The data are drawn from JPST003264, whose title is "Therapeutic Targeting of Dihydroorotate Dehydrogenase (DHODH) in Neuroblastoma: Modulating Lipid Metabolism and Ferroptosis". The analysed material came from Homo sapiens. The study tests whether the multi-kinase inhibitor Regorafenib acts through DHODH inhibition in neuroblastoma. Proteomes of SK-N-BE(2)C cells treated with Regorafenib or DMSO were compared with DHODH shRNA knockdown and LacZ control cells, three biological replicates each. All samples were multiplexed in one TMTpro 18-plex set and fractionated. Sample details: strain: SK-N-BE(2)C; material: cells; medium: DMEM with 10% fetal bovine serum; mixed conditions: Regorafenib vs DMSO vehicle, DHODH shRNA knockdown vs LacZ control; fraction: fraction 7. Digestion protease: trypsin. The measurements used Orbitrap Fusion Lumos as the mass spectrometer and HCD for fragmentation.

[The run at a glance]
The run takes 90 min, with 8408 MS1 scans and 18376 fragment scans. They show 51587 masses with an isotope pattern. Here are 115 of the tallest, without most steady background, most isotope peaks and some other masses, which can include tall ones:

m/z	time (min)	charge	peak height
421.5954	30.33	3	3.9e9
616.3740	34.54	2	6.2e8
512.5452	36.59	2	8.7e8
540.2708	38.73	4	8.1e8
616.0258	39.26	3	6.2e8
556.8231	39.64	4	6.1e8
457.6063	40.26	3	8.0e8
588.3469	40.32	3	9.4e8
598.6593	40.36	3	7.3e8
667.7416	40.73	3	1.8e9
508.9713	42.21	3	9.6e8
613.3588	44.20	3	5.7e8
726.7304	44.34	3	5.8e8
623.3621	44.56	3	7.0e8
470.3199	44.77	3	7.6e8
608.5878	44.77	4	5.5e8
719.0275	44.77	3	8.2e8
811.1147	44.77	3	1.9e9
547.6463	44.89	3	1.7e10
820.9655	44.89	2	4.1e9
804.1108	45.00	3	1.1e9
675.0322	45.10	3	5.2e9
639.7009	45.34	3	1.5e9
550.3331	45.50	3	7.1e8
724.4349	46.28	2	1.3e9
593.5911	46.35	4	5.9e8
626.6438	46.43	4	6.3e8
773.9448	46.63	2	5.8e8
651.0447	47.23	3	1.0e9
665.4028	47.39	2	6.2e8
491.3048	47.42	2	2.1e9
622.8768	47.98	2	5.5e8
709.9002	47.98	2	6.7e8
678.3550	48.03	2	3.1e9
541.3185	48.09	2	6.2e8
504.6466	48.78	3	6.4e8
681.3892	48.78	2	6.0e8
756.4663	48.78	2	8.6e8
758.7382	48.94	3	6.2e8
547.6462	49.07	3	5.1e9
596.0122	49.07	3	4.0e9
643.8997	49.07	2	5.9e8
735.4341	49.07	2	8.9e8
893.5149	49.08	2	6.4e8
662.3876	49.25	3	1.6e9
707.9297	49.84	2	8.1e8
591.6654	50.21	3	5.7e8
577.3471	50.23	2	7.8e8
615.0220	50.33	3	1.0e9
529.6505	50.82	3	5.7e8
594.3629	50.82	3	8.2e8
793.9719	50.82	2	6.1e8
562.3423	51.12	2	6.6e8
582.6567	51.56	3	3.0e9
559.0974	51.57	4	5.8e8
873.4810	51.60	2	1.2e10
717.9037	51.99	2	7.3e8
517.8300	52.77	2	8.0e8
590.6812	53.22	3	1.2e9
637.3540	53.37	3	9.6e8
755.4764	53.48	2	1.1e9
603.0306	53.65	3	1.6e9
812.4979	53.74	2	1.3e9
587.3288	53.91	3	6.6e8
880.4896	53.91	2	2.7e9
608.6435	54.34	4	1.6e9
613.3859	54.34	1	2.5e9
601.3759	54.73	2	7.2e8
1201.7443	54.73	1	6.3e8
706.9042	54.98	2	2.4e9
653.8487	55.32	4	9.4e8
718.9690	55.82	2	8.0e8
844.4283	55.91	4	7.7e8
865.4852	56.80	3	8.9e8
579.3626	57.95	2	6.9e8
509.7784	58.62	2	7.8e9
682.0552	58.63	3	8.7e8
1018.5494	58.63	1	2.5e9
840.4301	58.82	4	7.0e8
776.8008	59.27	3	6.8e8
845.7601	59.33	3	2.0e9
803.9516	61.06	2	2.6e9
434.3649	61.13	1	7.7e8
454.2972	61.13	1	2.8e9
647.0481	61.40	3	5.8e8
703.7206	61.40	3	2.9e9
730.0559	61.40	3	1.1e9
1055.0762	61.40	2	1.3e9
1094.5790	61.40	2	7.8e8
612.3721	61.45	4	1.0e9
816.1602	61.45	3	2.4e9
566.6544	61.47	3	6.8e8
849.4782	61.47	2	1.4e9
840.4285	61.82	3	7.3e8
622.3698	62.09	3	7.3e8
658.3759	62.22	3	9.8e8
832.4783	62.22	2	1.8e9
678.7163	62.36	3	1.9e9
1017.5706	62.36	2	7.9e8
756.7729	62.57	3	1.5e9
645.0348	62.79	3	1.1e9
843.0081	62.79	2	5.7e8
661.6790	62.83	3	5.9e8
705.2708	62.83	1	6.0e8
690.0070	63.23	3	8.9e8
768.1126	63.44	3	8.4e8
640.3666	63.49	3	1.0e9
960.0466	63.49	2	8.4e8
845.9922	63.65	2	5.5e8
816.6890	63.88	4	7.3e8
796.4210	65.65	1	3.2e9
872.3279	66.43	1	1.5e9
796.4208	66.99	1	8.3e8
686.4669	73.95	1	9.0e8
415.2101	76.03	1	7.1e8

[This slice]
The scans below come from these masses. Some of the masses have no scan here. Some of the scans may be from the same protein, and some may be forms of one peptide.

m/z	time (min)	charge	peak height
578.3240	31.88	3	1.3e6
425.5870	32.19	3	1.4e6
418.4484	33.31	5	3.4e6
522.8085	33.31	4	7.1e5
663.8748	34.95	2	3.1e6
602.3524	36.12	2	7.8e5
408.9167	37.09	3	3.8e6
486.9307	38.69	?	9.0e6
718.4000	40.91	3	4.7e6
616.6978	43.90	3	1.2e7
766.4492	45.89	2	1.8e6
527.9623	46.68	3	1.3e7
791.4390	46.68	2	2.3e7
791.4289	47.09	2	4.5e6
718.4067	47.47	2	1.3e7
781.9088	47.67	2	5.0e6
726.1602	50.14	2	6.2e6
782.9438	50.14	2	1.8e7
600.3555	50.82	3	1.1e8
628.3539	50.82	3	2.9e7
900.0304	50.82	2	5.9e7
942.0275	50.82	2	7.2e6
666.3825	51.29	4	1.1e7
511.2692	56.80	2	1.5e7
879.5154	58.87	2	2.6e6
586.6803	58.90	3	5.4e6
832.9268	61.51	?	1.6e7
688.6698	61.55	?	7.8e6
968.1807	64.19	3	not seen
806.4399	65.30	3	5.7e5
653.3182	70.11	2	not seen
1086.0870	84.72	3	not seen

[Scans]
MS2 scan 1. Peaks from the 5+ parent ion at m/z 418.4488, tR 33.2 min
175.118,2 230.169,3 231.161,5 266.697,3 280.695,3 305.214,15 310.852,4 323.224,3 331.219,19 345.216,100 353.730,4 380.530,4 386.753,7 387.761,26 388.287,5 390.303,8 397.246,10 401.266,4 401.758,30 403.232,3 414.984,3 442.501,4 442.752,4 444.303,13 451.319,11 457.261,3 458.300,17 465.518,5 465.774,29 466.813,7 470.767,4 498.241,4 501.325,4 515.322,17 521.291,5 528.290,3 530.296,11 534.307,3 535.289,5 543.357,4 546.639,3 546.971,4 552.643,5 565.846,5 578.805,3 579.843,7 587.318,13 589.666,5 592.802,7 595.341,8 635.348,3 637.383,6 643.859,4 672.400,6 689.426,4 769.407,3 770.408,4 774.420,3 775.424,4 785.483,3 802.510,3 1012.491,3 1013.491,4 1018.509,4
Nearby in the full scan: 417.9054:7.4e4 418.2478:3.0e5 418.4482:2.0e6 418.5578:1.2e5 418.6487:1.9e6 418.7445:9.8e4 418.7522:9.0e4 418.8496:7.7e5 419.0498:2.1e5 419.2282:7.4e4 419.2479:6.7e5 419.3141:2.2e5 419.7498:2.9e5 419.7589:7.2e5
Fragment assignments: 451.319 [y1 +K[+304.2071]], 637.383 [y3 +GE], 397.246 [y4++ +R], 465.774 [y5++ +H], 310.852 [y5+++], 530.296 [y6++ +E], 587.318 [y7++ +N], 643.859 [y8++ +L], 231.161 [b1++ +[+304.2071]-R], 280.695 [b2++ +V], 689.426 [b3 +E], 345.216 [b3++], 802.510 [b4 +I], 401.758 [b4++], 458.300 [b5++ +L], 515.322 [b6++ +N], 579.843 [b7++ +E], 546.639 [b11+++], 457.261 [y5-NH3++], 521.291 [y6-H2O++], 578.805 [y7-NH3++], 635.348 [y8-NH3++], 543.357 [b2-NH3], 672.400 [b3-NH3], 785.483 [b4-NH3], 305.214 [tag ion], 546.971 [b11+++ isotope]
Suggested sequence: [+304.2071]-RVEILNEHRGEK[+304.2071]
Probability: 0.99

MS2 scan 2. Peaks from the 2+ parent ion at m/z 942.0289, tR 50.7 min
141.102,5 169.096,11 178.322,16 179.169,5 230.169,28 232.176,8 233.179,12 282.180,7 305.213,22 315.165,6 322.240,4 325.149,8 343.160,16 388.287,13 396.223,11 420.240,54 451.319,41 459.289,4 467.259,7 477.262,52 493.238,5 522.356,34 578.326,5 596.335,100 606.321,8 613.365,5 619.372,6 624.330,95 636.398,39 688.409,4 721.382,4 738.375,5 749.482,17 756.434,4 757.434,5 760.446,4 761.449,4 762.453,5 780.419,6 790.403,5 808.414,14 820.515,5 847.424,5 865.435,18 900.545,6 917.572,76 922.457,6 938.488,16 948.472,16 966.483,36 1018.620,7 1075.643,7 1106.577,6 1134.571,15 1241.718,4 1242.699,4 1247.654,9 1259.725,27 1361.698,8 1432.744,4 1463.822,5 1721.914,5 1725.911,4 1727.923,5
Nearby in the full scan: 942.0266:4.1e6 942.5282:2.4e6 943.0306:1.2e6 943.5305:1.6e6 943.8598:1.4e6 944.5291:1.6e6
Fragment assignments: 451.319 [y1 +K[+304.2071]], 522.356 [y2 +A], 636.398 [y3 +N], 749.482 [y4 +L], 820.515 [y5 +A], 917.572 [y6 +P], 459.289 [y6++], 1018.620 [y7 +T], 1075.643 [y8 +G], 1259.725 [y10 +PS], 1463.822 [y12 +GF], 420.240 [b1 +[+304.2071]-D], 477.262 [b2 +G], 624.330 [b3 +F], 721.382 [b4 +P], 808.414 [b5 +S], 865.435 [b6 +G], 966.483 [b7 +T], 1134.571 [b9 +PA], 1247.654 [b10 +L], 1361.698 [b11 +N], 1432.744 [b12 +A], 619.372 [y3-NH3], 900.545 [y6-NH3], 1241.718 [y10-H2O], 1242.699 [y10-NH3], 606.321 [b3-H2O], 790.403 [b5-H2O], 847.424 [b6-H2O], 948.472 [b7-H2O], 596.335 [a3], 780.419 [a5], 938.488 [a7], 1106.577 [a9], 141.102 [int. PA-CO], 169.096 [int. PA], 282.180 [int. PAL], 343.160 [int. PSGT], 396.223 [int. PALN], 467.259 [int. PALNA], 305.213 [tag ion]
Suggested sequence: [+304.2071]-DGFPSGTPALNAK[+304.2071]
Probability: 0.99

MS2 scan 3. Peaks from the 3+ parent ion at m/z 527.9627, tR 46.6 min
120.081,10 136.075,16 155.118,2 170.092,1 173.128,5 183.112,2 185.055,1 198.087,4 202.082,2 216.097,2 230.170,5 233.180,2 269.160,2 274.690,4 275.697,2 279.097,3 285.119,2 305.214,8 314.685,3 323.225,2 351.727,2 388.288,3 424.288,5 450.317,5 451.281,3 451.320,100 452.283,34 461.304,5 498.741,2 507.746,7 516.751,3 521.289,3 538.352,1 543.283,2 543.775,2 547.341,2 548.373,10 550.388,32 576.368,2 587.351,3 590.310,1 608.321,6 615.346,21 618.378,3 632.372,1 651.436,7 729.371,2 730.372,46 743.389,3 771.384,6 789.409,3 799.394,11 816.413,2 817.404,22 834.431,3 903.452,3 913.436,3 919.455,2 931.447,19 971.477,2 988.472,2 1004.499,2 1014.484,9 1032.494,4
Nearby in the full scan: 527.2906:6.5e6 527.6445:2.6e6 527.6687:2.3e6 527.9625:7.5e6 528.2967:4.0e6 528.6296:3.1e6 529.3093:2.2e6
Fragment assignments: 451.320 [y1 +K[+304.2071]], 550.388 [y2 +V], 275.697 [y2++], 651.436 [y3 +T], 452.283 [b1 +[+304.2071]-F], 615.346 [b2 +Y], 730.372 [b3 +D], 817.404 [b4 +S], 931.447 [b5 +N], 1032.494 [b6 +T], 799.394 [b4-H2O], 913.436 [b5-H2O], 1014.484 [b6-H2O], 424.288 [a1], 587.351 [a2], 789.409 [a4], 903.452 [a5], 1004.499 [a6], 198.087 [int. NT-H2O], 202.082 [int. SN], 216.097 [int. NT], 279.097 [int. YD], 120.081 [imm F], 136.075 [imm Y], 305.214 [tag ion]
Suggested sequence: [+304.2071]-FYDSNTVK[+304.2071]
Probability: 0.99

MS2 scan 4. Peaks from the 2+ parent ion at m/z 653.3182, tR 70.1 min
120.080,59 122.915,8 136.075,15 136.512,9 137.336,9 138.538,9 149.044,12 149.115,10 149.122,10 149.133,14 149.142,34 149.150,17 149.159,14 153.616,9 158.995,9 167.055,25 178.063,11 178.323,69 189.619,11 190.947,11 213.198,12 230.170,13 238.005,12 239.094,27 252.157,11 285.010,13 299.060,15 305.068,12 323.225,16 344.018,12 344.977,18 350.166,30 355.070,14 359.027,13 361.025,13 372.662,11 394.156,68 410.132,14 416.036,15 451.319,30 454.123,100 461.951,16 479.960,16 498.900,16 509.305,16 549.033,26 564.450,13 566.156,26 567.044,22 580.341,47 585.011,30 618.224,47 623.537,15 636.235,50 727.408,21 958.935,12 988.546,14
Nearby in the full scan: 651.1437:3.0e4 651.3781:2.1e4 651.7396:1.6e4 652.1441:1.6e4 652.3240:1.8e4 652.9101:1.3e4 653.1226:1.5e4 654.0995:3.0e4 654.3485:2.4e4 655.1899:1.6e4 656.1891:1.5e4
Fragment assignments: no assignments
Suggested sequence: none found

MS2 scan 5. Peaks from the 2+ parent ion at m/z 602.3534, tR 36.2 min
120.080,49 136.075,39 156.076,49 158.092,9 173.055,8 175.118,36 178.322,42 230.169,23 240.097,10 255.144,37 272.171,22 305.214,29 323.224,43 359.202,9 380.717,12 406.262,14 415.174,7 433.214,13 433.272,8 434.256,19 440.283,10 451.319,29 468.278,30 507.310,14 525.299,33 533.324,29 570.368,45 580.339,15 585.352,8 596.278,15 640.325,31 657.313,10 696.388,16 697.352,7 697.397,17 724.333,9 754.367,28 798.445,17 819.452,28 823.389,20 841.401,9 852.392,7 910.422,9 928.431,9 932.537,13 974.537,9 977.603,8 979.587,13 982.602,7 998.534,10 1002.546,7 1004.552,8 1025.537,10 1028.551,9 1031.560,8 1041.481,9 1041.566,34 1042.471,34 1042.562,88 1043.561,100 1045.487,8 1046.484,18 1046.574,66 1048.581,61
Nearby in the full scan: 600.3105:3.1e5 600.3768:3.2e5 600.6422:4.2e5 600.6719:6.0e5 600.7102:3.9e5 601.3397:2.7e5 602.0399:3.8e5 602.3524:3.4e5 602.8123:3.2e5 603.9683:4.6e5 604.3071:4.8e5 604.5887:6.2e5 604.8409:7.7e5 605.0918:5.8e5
Fragment assignments: 175.118 [y1 +R], 272.171 [y2 +P], 697.397 [y7], 798.445 [y8 +T], 406.262 [b1 +[+304.2071]-T], 507.310 [b2 +T], 819.452 [b6], 932.537 [b7 +L], 158.092 [y1-NH3], 255.144 [y2-NH3], 305.214 [tag ion]
Suggested sequence: [+304.2071]-TTPTGGLPR
Probability: 0.90
Apparently also in the isolation window: [+304.2071]-YGDGGSTFQSTTGHC[+57.0215]VHMR [z=4] - 525.299 [b2], 640.325 [b3], 697.352 [b4], 754.367 [b5], 841.401 [b6]

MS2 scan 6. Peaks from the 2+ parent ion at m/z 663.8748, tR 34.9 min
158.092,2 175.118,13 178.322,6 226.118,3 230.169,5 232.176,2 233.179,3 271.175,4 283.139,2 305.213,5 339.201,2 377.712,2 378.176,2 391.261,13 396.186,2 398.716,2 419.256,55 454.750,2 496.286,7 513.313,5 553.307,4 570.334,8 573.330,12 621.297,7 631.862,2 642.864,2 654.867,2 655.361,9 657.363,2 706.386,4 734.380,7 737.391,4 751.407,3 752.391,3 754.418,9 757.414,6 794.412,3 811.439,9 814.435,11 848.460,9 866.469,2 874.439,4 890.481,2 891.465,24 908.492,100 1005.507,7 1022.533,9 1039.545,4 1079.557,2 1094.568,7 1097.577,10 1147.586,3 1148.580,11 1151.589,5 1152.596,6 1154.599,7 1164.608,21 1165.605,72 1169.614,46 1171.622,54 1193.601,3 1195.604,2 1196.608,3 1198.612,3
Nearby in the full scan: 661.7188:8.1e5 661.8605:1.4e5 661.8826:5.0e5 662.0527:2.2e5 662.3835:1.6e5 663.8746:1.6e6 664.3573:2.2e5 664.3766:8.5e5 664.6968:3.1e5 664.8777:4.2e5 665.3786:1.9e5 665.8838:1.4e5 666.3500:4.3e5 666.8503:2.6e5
Fragment assignments: 175.118 [y1 +R], 513.313 [y4 +PQL], 570.334 [y5 +G], 657.363 [y6 +S], 754.418 [y7 +P], 377.712 [y7++], 811.439 [y8 +G], 908.492 [y9 +P], 454.750 [y9++], 419.256 [b1 +[+304.2071]-N], 573.330 [b3 +PG], 757.414 [b5 +PS], 814.435 [b6 +G], 1039.545 [b8 +PQ], 158.092 [y1-NH3], 271.175 [y2-NH3], 496.286 [y4-NH3], 553.307 [y5-NH3], 737.391 [y7-NH3], 794.412 [y8-NH3], 890.481 [y9-H2O], 891.465 [y9-NH3], 391.261 [a1], 654.867 [precursor-H2O++], 655.361 [precursor-NH3++], 226.118 [int. PQ], 283.139 [int. GPQ], 339.201 [int. PQL], 396.186 [int. PGPSG], 305.213 [tag ion]
Suggested sequence: [+304.2071]-NPGPSGPQLR
Probability: 0.99

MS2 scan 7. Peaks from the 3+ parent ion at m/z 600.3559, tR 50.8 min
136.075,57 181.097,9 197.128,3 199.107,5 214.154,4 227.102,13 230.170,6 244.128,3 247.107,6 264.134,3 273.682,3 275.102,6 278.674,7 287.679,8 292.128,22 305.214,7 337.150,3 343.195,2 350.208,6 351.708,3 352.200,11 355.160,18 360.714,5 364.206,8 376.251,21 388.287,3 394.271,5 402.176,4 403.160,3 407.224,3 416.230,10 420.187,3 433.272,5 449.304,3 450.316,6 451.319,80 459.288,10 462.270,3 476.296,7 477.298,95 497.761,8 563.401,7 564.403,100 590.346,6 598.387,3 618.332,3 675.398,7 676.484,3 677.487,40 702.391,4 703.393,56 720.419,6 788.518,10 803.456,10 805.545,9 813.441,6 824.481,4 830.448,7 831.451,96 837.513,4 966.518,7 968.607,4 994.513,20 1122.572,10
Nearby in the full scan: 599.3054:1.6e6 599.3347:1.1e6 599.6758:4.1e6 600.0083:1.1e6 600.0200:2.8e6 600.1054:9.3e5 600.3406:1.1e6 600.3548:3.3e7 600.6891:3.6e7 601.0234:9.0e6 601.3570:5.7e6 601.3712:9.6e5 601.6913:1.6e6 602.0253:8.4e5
Fragment assignments: 451.319 [y1 +K[+304.2071]], 564.403 [y2 +L], 677.487 [y3 +I], 805.545 [y4 +Q], 968.607 [y5 +Y], 376.251 [b1 +[+304.2071]-A], 477.298 [b2 +T], 703.393 [b4 +PE], 831.451 [b5 +Q], 994.513 [b6 +Y], 1122.572 [b7 +Q], 788.518 [y4-NH3], 476.296 [y5-NH3++], 459.288 [b2-H2O], 813.441 [b5-H2O], 449.304 [a2], 675.398 [a4], 803.456 [a5], 966.518 [a6], 181.097 [int. TP-H2O], 199.107 [int. TP], 227.102 [int. PE], 264.134 [int. QY-CO], 292.128 [int. QY], 337.150 [int. PEQ-H2O], 355.160 [int. PEQ], 420.187 [int. QYQ], 136.075 [imm Y], 305.214 [tag ion]
Suggested sequence: [+304.2071]-ATPEQYQILK[+304.2071]
Probability: 0.99

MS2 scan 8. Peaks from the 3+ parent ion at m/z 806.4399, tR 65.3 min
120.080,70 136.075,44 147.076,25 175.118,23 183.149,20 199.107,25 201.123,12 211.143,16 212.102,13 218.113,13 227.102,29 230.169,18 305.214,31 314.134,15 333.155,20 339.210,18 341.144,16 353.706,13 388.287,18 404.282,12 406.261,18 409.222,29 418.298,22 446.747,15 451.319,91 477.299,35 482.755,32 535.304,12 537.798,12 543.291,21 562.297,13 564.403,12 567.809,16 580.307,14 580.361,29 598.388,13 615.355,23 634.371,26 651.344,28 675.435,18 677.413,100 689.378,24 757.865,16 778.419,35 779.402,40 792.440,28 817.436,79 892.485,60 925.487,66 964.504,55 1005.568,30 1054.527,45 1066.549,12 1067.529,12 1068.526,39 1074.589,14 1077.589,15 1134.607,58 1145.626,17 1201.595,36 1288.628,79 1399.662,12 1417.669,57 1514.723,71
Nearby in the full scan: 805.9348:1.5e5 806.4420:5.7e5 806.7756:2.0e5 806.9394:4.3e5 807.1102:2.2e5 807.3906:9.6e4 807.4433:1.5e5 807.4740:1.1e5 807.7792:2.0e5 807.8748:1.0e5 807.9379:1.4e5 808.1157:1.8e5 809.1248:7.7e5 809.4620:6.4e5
Fragment assignments: 451.319 [y1 +K[+304.2071]], 580.361 [y2 +E], 677.413 [y3 +P], 339.210 [y3++], 792.440 [y4 +D], 580.307 [b5], 651.344 [b6 +A], 779.402 [b7 +Q], 892.485 [b8 +L], 446.747 [b8++], 1005.568 [b9 +I], 562.297 [b5-H2O], 1074.589 [b10-H2O], 537.798 [b10-H2O++], 1145.626 [b11-H2O], 201.123 [a2], 136.075 [imm Y], 305.214 [tag ion]
Suggested sequence: DIHTLAQLISAYSLVDPEK[+304.2071]
Probability: 0.90

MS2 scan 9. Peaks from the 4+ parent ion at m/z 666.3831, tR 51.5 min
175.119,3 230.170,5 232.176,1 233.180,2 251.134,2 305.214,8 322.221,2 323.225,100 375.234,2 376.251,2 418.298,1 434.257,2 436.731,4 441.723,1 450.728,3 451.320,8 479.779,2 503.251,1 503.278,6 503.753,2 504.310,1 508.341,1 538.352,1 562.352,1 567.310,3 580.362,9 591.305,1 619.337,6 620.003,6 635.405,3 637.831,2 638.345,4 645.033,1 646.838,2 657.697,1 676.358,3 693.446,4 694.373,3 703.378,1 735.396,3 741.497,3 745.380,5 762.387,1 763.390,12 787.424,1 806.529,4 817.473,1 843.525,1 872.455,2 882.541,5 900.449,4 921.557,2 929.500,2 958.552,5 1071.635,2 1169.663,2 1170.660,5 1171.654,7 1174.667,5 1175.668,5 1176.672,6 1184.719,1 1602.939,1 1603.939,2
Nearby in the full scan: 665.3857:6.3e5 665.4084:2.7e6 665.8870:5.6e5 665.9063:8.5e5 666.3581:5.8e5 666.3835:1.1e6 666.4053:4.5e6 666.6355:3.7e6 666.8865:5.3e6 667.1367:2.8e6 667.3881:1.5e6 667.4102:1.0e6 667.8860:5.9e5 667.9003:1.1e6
Fragment assignments: 451.320 [y1 +K[+304.2071]], 538.352 [y2 +S], 635.405 [y3 +P], 646.838 [b9++], 703.378 [b10++ +I], 787.424 [b12++ +PA], 637.831 [b9-H2O++], 694.373 [b10-H2O++], 305.214 [tag ion]
Suggested sequence: [+304.2071]-HALDAHQQSIPAVLEIPSK[+304.2071]
Probability: 0.90

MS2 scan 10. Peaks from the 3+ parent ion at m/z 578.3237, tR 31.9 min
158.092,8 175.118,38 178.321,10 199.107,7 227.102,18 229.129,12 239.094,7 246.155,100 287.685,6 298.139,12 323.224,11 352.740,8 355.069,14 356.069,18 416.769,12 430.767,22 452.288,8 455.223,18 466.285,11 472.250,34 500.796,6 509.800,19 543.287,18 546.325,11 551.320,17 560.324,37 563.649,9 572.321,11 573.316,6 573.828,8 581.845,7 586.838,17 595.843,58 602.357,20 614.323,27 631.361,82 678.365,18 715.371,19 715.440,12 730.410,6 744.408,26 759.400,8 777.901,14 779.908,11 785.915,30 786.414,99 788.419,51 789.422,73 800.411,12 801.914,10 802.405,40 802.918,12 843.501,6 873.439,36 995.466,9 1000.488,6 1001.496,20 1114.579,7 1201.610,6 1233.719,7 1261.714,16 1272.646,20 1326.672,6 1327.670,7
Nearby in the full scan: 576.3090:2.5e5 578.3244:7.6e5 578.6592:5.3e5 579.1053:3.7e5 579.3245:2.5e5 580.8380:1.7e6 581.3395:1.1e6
Fragment assignments: 175.118 [y1 +R], 246.155 [y2 +A], 472.250 [y4 +PE], 543.287 [y5 +A], 614.323 [y6 +A], 715.371 [y7 +T], 802.405 [y8 +S], 873.439 [y9 +A], 1001.496 [y10 +Q], 1114.579 [y11 +L], 1201.610 [y12 +S], 1272.646 [y13 +A], 430.767 [b5++], 466.285 [b6++ +A], 509.800 [b7++ +S], 560.324 [b8++ +T], 595.843 [b9++ +A], 1261.714 [b10 +A], 631.361 [b10++], 744.408 [b12++ +PE], 158.092 [y1-NH3], 229.129 [y2-NH3], 455.223 [y4-NH3], 602.357 [b3-NH3], 715.440 [b4-NH3], 843.501 [b5-NH3], 500.796 [b7-H2O++], 551.320 [b8-H2O++], 586.838 [b9-H2O++], 1233.719 [a10], 572.321 [precursor-H2O+++], 199.107 [int. PE-CO], 227.102 [int. PE], 298.139 [int. APE]
Suggested sequence: [+304.2071]-RASLQASTAAPEAR
Probability: 0.99

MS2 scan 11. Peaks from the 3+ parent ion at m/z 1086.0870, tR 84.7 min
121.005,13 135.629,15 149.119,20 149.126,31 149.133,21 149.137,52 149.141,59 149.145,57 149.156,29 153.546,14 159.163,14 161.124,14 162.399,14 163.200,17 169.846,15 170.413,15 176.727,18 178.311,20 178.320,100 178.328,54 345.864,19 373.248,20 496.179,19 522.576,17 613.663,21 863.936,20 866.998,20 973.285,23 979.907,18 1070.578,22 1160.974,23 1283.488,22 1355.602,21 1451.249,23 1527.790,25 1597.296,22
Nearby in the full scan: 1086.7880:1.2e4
Fragment assignments: no assignments
Suggested sequence: no reliable match

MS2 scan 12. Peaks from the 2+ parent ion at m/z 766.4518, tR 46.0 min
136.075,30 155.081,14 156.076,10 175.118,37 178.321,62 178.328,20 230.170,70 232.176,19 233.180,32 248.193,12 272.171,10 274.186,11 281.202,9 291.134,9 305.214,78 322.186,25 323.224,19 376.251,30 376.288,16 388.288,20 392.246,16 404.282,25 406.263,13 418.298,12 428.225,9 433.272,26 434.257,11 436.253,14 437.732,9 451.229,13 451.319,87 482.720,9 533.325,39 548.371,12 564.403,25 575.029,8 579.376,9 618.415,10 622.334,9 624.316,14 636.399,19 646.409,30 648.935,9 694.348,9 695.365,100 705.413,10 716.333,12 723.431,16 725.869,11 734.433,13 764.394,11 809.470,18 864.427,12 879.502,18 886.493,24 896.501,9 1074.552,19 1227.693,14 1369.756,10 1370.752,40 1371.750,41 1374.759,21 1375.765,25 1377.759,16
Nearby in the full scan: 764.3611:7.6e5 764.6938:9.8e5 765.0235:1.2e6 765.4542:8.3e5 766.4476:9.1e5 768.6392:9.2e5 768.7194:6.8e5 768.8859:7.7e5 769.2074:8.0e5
Fragment assignments: 451.319 [y1 +K[+304.2071]], 579.376 [y2 +Q], 636.399 [y3 +G], 723.431 [y4 +S], 886.493 [y5 +Y], 404.282 [b1 +[+304.2071]-V], 533.325 [b2 +E], 646.409 [b3 +I], 809.470 [b4 +Y], 896.501 [b5 +S], 705.413 [y4-H2O], 376.288 [a1], 618.415 [a3], 136.075 [imm Y], 305.214 [tag ion]
Suggested sequence: [+304.2071]-VEIYSGQK[+304.2071]
Probability: 0.99

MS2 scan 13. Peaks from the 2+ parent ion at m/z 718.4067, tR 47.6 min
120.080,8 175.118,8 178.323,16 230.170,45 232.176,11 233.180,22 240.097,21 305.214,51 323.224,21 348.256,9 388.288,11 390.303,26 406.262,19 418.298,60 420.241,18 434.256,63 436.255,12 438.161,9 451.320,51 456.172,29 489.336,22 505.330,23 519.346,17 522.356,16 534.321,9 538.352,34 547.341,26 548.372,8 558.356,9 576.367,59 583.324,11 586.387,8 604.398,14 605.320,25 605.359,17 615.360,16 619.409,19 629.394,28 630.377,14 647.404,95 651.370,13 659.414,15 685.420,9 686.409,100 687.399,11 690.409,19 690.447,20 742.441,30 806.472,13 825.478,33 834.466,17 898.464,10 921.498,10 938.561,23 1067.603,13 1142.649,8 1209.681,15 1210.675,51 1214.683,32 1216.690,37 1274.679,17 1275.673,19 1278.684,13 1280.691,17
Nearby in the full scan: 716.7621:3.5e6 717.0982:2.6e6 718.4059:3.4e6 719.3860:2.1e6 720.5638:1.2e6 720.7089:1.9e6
Fragment assignments: 451.320 [y1 +K[+304.2071]], 538.352 [y2 +S], 685.420 [y3 +F], 742.441 [y4 +G], 434.256 [b1 +[+304.2071]-E], 547.341 [b2 +L], 898.464 [b5 +M[+15.9949]GF], 825.478 [y5-CH4SO], 938.561 [y6-CH4SO], 630.377 [b3-CH4SO], 687.399 [b4-CH4SO], 834.466 [b5-CH4SO], 921.498 [b6-CH4SO], 406.262 [a1], 519.346 [a2], 686.409 [precursor-CH4SO++], 120.080 [imm F], 305.214 [tag ion]
Suggested sequence: [+304.2071]-ELM[+15.9949]GFSK[+304.2071]
Probability: 0.99

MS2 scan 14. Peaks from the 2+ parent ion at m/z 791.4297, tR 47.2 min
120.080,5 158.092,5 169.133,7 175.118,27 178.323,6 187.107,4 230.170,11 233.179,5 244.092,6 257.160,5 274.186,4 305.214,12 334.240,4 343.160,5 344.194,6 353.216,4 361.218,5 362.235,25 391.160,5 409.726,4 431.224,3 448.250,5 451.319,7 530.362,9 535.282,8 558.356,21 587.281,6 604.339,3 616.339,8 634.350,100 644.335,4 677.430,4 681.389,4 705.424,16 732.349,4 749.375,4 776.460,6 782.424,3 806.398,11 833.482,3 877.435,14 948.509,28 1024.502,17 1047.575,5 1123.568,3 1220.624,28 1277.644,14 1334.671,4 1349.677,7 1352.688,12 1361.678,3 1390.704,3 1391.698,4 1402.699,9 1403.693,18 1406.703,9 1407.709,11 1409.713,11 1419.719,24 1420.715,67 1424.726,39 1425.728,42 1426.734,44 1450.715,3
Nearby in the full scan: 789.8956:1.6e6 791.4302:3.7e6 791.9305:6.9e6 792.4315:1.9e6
Fragment assignments: 175.118 [y1 +R], 274.186 [y2 +V], 361.218 [y3 +S], 448.250 [y4 +S], 535.282 [y5 +S], 634.350 [y6 +V], 749.375 [y7 +D], 806.398 [y8 +G], 877.435 [y9 +A], 1024.502 [y10 +F], 1123.568 [y11 +V], 1220.624 [y12 +P], 362.235 [b1 +[+304.2071]-G], 558.356 [b3 +PV], 705.424 [b4 +F], 776.460 [b5 +A], 833.482 [b6 +G], 948.509 [b7 +D], 1047.575 [b8 +V], 158.092 [y1-NH3], 257.160 [y2-NH3], 344.194 [y3-NH3], 431.224 [y4-NH3], 616.339 [y6-H2O], 732.349 [y7-NH3], 334.240 [a1], 530.362 [a3], 677.430 [a4], 782.424 [precursor-H2O++], 187.107 [int. VS], 244.092 [int. AGD], 343.160 [int. AGDV], 391.160 [int. FAGD], 587.281 [int. PVFAGD], 120.080 [imm F], 305.214 [tag ion]
Suggested sequence: [+304.2071]-GPVFAGDVSSSVR
Probability: 0.99

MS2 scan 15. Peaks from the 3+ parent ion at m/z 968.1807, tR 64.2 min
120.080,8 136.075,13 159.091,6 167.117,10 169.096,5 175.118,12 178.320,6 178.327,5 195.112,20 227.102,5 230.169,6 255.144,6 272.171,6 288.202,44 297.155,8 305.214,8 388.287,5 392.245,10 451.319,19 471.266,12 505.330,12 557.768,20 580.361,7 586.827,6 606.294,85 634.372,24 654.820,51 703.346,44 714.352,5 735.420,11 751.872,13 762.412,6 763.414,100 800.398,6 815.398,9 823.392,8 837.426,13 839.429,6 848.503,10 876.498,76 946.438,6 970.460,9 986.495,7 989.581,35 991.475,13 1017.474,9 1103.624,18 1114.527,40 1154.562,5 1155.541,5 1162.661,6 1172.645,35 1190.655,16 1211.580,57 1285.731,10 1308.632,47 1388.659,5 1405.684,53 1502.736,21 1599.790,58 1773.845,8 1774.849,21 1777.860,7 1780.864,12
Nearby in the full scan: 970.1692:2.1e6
Fragment assignments: 175.118 [y1 +R], 272.171 [y2 +P], 471.266 [y5 +AGA], 714.352 [y7 +NE], 815.398 [y8 +T], 946.438 [y9 +M], 1017.474 [y10 +A], 1114.527 [y11 +P], 557.768 [y11++], 1211.580 [y12 +P], 606.294 [y12++], 1308.632 [y13 +P], 654.820 [y13++], 1405.684 [y14 +P], 703.346 [y14++], 1502.736 [y15 +P], 751.872 [y15++], 1599.790 [y16 +P], 800.398 [y16++], 392.245 [b1 +[+304.2071]-S], 505.330 [b2 +L], 634.372 [b3 +E], 763.414 [b4 +E], 876.498 [b5 +I], 989.581 [b6 +L], 1103.624 [b7 +N], 1190.655 [b8 +S], 255.144 [y2-NH3], 1388.659 [y14-NH3], 1172.645 [b8-H2O], 1285.731 [b9-H2O], 735.420 [a4], 848.503 [a5], 1162.661 [a8], 167.117 [int. PP-CO], 169.096 [int. PA], 195.112 [int. PP], 297.155 [int. AGAP], 305.214 [tag ion]
Suggested sequence: [+304.2071]-SLEEILNSIPPPPPPAMTNEAGAPR
Probability: 0.99

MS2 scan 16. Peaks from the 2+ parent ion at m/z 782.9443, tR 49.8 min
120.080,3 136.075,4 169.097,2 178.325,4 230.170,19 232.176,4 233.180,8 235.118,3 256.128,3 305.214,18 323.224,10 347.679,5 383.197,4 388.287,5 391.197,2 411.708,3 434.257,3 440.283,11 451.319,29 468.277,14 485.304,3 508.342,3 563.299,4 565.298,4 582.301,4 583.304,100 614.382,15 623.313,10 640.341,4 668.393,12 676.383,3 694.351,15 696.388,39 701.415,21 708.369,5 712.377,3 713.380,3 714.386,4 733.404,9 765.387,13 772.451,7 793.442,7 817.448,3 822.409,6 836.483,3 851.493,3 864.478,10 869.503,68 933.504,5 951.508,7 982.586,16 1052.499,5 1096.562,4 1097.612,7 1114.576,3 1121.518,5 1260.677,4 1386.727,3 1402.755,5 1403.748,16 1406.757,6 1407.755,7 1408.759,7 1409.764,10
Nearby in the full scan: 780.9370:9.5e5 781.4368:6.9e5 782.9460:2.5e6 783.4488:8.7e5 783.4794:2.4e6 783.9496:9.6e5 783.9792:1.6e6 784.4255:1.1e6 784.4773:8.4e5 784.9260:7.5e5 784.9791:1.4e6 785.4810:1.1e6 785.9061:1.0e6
Fragment assignments: 451.319 [y1 +K[+304.2071]], 614.382 [y2 +Y], 701.415 [y3 +S], 772.451 [y4 +A], 869.503 [y5 +P], 982.586 [y6 +L], 1097.612 [y7 +D], 468.277 [b1 +[+304.2071]-Y], 583.304 [b2 +D], 696.388 [b3 +L], 793.442 [b4 +P], 864.478 [b5 +A], 951.508 [b6 +S], 1114.576 [b7 +Y], 851.493 [y5-H2O], 565.298 [b2-H2O], 933.504 [b6-H2O], 1096.562 [b7-H2O], 440.283 [a1], 668.393 [a3], 836.483 [a5], 169.097 [int. PA], 256.128 [int. PAS], 136.075 [imm Y], 305.214 [tag ion]
Suggested sequence: [+304.2071]-YDLPASYK[+304.2071]
Probability: 0.99

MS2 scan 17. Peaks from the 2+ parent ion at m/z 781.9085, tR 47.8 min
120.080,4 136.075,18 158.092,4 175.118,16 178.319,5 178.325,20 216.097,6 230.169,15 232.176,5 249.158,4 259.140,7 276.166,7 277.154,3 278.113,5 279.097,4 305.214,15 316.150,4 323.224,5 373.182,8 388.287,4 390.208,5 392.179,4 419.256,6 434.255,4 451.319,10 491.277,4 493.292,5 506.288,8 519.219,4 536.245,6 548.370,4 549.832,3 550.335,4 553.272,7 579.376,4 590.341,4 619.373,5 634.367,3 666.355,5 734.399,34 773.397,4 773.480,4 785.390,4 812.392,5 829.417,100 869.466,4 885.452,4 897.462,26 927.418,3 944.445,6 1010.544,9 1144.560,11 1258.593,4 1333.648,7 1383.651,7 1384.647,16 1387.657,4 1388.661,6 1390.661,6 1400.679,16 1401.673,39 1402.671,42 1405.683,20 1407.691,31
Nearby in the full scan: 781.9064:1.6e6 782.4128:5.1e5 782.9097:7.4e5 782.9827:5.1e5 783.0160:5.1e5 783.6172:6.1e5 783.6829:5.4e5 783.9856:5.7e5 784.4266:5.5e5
Fragment assignments: 175.118 [y1 +R], 276.166 [y2 +T], 390.208 [y3 +N], 553.272 [y4 +Y], 666.355 [y5 +I], 829.417 [y6 +Y], 944.445 [y7 +D], 1144.560 [y9 +SI], 419.256 [b1 +[+304.2071]-N], 506.288 [b2 +S], 619.373 [b3 +I], 734.399 [b4 +D], 897.462 [b5 +Y], 1010.544 [b6 +I], 158.092 [y1-NH3], 259.140 [y2-NH3], 373.182 [y3-NH3], 536.245 [y4-NH3], 812.392 [y6-NH3], 927.418 [y7-NH3], 869.466 [a5], 773.397 [precursor-NH3++], 216.097 [int. NT], 249.158 [int. YI-CO], 277.154 [int. YI], 278.113 [int. YN], 279.097 [int. DY], 316.150 [int. SID], 392.179 [int. IDY], 136.075 [imm Y], 305.214 [tag ion]
Suggested sequence: [+304.2071]-NSIDYIYNTR
Probability: 0.99

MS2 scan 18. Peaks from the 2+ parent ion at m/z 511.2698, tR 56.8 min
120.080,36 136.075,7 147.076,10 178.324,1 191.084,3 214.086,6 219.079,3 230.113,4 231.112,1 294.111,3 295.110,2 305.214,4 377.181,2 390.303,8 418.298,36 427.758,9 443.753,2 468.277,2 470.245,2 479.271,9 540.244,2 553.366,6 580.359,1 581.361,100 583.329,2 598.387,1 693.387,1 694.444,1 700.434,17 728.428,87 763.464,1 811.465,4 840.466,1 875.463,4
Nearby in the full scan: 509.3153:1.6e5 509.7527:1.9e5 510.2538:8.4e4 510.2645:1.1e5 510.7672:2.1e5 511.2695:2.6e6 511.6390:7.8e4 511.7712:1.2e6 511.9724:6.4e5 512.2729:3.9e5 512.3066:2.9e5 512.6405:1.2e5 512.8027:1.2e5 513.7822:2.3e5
Fragment assignments: no assignments
Suggested sequence: no peptide assigned

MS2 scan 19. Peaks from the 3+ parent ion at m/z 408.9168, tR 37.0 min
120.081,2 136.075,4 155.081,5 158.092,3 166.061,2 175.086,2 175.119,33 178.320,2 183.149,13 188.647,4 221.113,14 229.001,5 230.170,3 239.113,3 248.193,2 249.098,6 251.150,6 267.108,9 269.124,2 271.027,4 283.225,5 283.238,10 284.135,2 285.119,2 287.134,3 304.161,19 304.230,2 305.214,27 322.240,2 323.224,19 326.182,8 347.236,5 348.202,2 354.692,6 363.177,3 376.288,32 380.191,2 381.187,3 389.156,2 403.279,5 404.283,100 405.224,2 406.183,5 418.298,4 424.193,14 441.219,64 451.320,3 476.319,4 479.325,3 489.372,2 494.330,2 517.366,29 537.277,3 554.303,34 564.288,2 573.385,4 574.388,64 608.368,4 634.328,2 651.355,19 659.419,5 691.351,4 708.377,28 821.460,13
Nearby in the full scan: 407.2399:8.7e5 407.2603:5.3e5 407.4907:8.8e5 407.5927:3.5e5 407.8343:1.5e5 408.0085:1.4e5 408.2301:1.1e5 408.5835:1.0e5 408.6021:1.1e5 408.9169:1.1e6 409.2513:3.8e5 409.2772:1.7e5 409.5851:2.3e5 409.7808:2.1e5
Fragment assignments: 175.119 [y1 +R], 304.161 [y2 +E], 441.219 [y3 +H], 221.113 [y3++], 554.303 [y4 +I], 651.355 [y5 +P], 326.182 [y5++], 708.377 [y6 +G], 354.692 [y6++], 821.460 [y7 +L], 404.283 [b1 +[+304.2071]-V], 517.366 [b2 +L], 574.388 [b3 +G], 158.092 [y1-NH3], 287.134 [y2-NH3], 424.193 [y3-NH3], 537.277 [y4-NH3], 634.328 [y5-NH3], 691.351 [y6-NH3], 376.288 [a1], 489.372 [a2], 155.081 [int. GP], 239.113 [int. HE-CO], 249.098 [int. HE-H2O], 251.150 [int. IH], 267.108 [int. HE], 348.202 [int. PIH], 380.191 [int. IHE], 405.224 [int. GPIH], 305.214 [tag ion]
Suggested sequence: [+304.2071]-VLGPIHER
Probability: 0.99

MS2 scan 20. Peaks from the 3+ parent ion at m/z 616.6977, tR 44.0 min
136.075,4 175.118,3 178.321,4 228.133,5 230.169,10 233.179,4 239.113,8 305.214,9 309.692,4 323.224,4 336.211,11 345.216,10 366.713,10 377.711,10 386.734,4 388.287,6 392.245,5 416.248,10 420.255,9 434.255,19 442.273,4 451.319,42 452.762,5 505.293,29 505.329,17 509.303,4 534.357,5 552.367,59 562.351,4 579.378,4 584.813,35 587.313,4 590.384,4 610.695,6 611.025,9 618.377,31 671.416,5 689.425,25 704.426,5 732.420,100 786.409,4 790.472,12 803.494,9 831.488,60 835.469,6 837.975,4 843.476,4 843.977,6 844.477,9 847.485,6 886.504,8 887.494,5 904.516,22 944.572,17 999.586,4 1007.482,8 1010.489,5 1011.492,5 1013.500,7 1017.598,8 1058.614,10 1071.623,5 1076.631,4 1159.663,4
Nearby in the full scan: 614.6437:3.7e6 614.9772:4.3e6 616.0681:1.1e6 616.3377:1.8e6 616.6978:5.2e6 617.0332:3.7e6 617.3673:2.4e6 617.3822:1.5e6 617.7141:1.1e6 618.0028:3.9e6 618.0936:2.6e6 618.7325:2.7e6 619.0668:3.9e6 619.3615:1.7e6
Fragment assignments: 451.319 [y1 +K[+304.2071]], 552.367 [y2 +T], 689.425 [y3 +H], 345.216 [y3++], 790.472 [y4 +T], 904.516 [y5 +N], 452.762 [y5++], 1017.598 [y6 +I], 509.303 [y6++], 434.255 [b1 +[+304.2071]-E], 505.293 [b2 +A], 618.377 [b3 +L], 732.420 [b4 +N], 831.488 [b5 +V], 944.572 [b6 +I], 1058.614 [b7 +N], 1159.663 [b8 +T], 534.357 [y2-H2O], 671.416 [y3-H2O], 336.211 [y3-H2O++], 386.734 [y4-H2O++], 886.504 [y5-H2O], 887.494 [y5-NH3], 999.586 [y6-H2O], 590.384 [a3], 704.426 [a4], 803.494 [a5], 610.695 [precursor-H2O+++], 611.025 [precursor-NH3+++], 228.133 [int. LN], 239.113 [int. TH], 305.214 [tag ion]
Suggested sequence: [+304.2071]-EALNVINTHTK[+304.2071]
Probability: 0.99

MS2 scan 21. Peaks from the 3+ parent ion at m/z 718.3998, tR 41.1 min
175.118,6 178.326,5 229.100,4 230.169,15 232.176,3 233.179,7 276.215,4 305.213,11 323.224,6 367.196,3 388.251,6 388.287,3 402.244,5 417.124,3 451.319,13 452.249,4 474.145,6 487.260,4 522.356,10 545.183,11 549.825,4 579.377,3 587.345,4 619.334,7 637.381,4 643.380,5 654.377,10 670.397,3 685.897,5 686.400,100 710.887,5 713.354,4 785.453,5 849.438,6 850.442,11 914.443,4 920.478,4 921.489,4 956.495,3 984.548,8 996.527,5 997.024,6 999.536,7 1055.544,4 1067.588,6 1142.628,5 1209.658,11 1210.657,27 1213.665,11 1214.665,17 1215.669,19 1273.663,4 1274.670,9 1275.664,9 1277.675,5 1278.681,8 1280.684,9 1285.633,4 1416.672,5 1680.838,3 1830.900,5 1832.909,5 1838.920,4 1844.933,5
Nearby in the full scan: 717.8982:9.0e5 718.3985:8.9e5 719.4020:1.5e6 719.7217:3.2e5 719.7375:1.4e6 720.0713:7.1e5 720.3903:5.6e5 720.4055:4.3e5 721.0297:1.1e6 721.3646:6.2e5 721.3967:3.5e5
Fragment assignments: 175.118 [y1 +R], 487.260 [y4 +NTP], 713.354 [y6 +PE], 1055.544 [y9 +IQT], 1285.633 [y11 +TE], 1416.672 [y12 +M], 549.825 [b4++], 670.397 [b6++ +IQ], 305.213 [tag ion]
Suggested sequence: [+304.2071]-K[+304.2071]MTEIQTPENTPR
Probability: 0.90

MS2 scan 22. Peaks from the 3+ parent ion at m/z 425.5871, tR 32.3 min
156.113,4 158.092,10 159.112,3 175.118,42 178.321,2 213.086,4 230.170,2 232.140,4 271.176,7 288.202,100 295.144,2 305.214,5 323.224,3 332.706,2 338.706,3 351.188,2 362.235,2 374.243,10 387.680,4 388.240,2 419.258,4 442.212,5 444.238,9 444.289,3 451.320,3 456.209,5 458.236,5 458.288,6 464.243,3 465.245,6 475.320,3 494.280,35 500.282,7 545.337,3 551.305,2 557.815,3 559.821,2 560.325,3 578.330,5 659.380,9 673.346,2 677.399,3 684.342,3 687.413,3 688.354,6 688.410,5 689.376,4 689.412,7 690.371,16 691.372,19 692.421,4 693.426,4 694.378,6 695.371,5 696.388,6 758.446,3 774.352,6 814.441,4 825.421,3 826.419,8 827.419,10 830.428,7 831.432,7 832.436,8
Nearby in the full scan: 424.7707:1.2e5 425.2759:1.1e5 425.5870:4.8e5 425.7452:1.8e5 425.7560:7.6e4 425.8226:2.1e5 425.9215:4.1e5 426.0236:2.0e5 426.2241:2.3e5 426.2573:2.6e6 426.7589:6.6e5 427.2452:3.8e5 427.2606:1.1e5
Fragment assignments: 175.118 [y1 +R], 288.202 [y2 +I], 500.282 [y4 +PD], 814.441 [y7 +TNV], 338.706 [b3++ +[+304.2071]-RTN], 388.240 [b4++ +V], 494.280 [b6++ +PD], 158.092 [y1-NH3], 271.176 [y2-NH3], 545.337 [b2-NH3], 659.380 [b3-NH3], 758.446 [b4-NH3], 213.086 [int. PD], 305.214 [tag ion]
Suggested sequence: [+304.2071]-RTNVPDIR
Probability: 0.99

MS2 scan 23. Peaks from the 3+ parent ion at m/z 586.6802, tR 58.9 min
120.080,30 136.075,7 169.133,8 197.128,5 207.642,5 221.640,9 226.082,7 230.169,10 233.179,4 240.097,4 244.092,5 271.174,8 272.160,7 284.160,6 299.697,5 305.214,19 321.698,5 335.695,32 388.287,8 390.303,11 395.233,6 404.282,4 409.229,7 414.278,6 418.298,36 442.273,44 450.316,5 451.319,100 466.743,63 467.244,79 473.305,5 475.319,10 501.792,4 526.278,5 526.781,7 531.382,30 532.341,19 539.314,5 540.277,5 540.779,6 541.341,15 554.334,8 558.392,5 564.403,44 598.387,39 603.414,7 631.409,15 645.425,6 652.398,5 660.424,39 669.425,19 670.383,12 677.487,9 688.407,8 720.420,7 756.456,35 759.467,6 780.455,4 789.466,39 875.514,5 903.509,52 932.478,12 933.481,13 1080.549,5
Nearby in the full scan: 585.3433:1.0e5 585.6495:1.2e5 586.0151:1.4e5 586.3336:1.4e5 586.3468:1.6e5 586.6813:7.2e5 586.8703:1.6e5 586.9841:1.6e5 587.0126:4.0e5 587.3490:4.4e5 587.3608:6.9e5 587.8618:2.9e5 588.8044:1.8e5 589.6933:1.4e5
Fragment assignments: 451.319 [y1 +K[+304.2071]], 598.387 [y2 +F], 299.697 [y2++], 669.425 [y3 +A], 756.456 [y4 +S], 418.298 [b1 +[+304.2071]-L], 531.382 [b2 +L], 660.424 [b3 +E], 789.466 [b4 +E], 903.509 [b5 +N], 652.398 [y3-NH3], 390.303 [a1], 875.514 [a5], 226.082 [int. EN-H2O], 244.092 [int. EN], 120.080 [imm F], 305.214 [tag ion]
Suggested sequence: [+304.2071]-LLEENVSAFK[+304.2071]
Probability: 0.99

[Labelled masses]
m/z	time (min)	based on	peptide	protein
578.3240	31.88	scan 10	[+304.2071]-RASLQASTAAPEAR	AMPD2
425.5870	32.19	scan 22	[+304.2071]-RTNVPDIR	AMPD2
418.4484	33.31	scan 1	[+304.2071]-RVEILNEHRGEK[+304.2071]	SMC4
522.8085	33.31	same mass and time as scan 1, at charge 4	[+304.2071]-RVEILNEHRGEK[+304.2071]	SMC4
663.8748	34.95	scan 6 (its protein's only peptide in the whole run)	[+304.2071]-NPGPSGPQLR	STX12 (rests on one peptide)
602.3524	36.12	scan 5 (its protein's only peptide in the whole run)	[+304.2071]-TTPTGGLPR	IKZF5 (rests on one peptide)
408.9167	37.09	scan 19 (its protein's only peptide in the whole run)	[+304.2071]-VLGPIHER	DPAGT1 (rests on one peptide)
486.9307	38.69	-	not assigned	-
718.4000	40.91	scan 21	[+304.2071]-K[+304.2071]MTEIQTPENTPR	SMC4
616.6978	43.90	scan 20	[+304.2071]-EALNVINTHTK[+304.2071]	SRP72
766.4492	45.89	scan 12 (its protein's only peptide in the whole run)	[+304.2071]-VEIYSGQK[+304.2071]	ZWILCH (rests on one peptide)
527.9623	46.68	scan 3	[+304.2071]-FYDSNTVK[+304.2071]	PAK2
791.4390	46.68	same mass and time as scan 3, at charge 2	[+304.2071]-FYDSNTVK[+304.2071]	PAK2
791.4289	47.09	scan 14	[+304.2071]-GPVFAGDVSSSVR	ADGRL2
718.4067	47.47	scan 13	[+304.2071]-ELM[+15.9949]GFSK[+304.2071]	SMC4
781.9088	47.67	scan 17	[+304.2071]-NSIDYIYNTR	ADGRL2
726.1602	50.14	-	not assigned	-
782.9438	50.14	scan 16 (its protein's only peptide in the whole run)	[+304.2071]-YDLPASYK[+304.2071]	METTL5 (rests on one peptide)
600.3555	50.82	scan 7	[+304.2071]-ATPEQYQILK[+304.2071]	FDPS
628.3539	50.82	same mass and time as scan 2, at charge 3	[+304.2071]-DGFPSGTPALNAK[+304.2071]	PAK2
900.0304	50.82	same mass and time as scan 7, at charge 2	[+304.2071]-ATPEQYQILK[+304.2071]	FDPS
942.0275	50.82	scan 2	[+304.2071]-DGFPSGTPALNAK[+304.2071]	PAK2
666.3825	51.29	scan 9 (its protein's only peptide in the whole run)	[+304.2071]-HALDAHQQSIPAVLEIPSK[+304.2071]	ATP6V1F (rests on one peptide)
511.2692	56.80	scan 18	not assigned	-
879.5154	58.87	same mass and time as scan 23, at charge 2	[+304.2071]-LLEENVSAFK[+304.2071]	SMC4
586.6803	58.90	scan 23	[+304.2071]-LLEENVSAFK[+304.2071]	SMC4
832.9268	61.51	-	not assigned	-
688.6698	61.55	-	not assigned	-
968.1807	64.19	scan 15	[+304.2071]-SLEEILNSIPPPPPPAMTNEAGAPR	SMC4
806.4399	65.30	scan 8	DIHTLAQLISAYSLVDPEK[+304.2071]	SRP72
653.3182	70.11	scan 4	not assigned	-
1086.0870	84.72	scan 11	not assigned	-

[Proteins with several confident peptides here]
- Scans 1, 13, 15, 21 and 23: 5 peptides of Structural maintenance of chromosomes protein 4 (SMC4, Q9NTJ3). These scans cover residues 57-81, 273-284, 484-490, 680-692 and 858-867 of its 1288 residues.
- Scans 2 and 3: 2 peptides of Serine/threonine-protein kinase PAK 2 (PAK2, Q13177). These scans cover residues 129-136 and 148-160 of its 524 residues.
- Scans 8 and 20: 2 peptides of Signal recognition particle subunit SRP72 (SRP72, O76094). These scans cover residues 63-73 and 480-498 of its 671 residues.
- Scans 10 and 22: 2 peptides of AMP deaminase 2 (AMPD2, Q01433). These scans cover residues 20-33 and 778-785 of its 825 residues.
- Scans 14 and 17: 2 peptides of Adhesion G protein-coupled receptor L2 (ADGRL2, O95490). These scans cover residues 338-347 and 552-564 of its 1459 residues.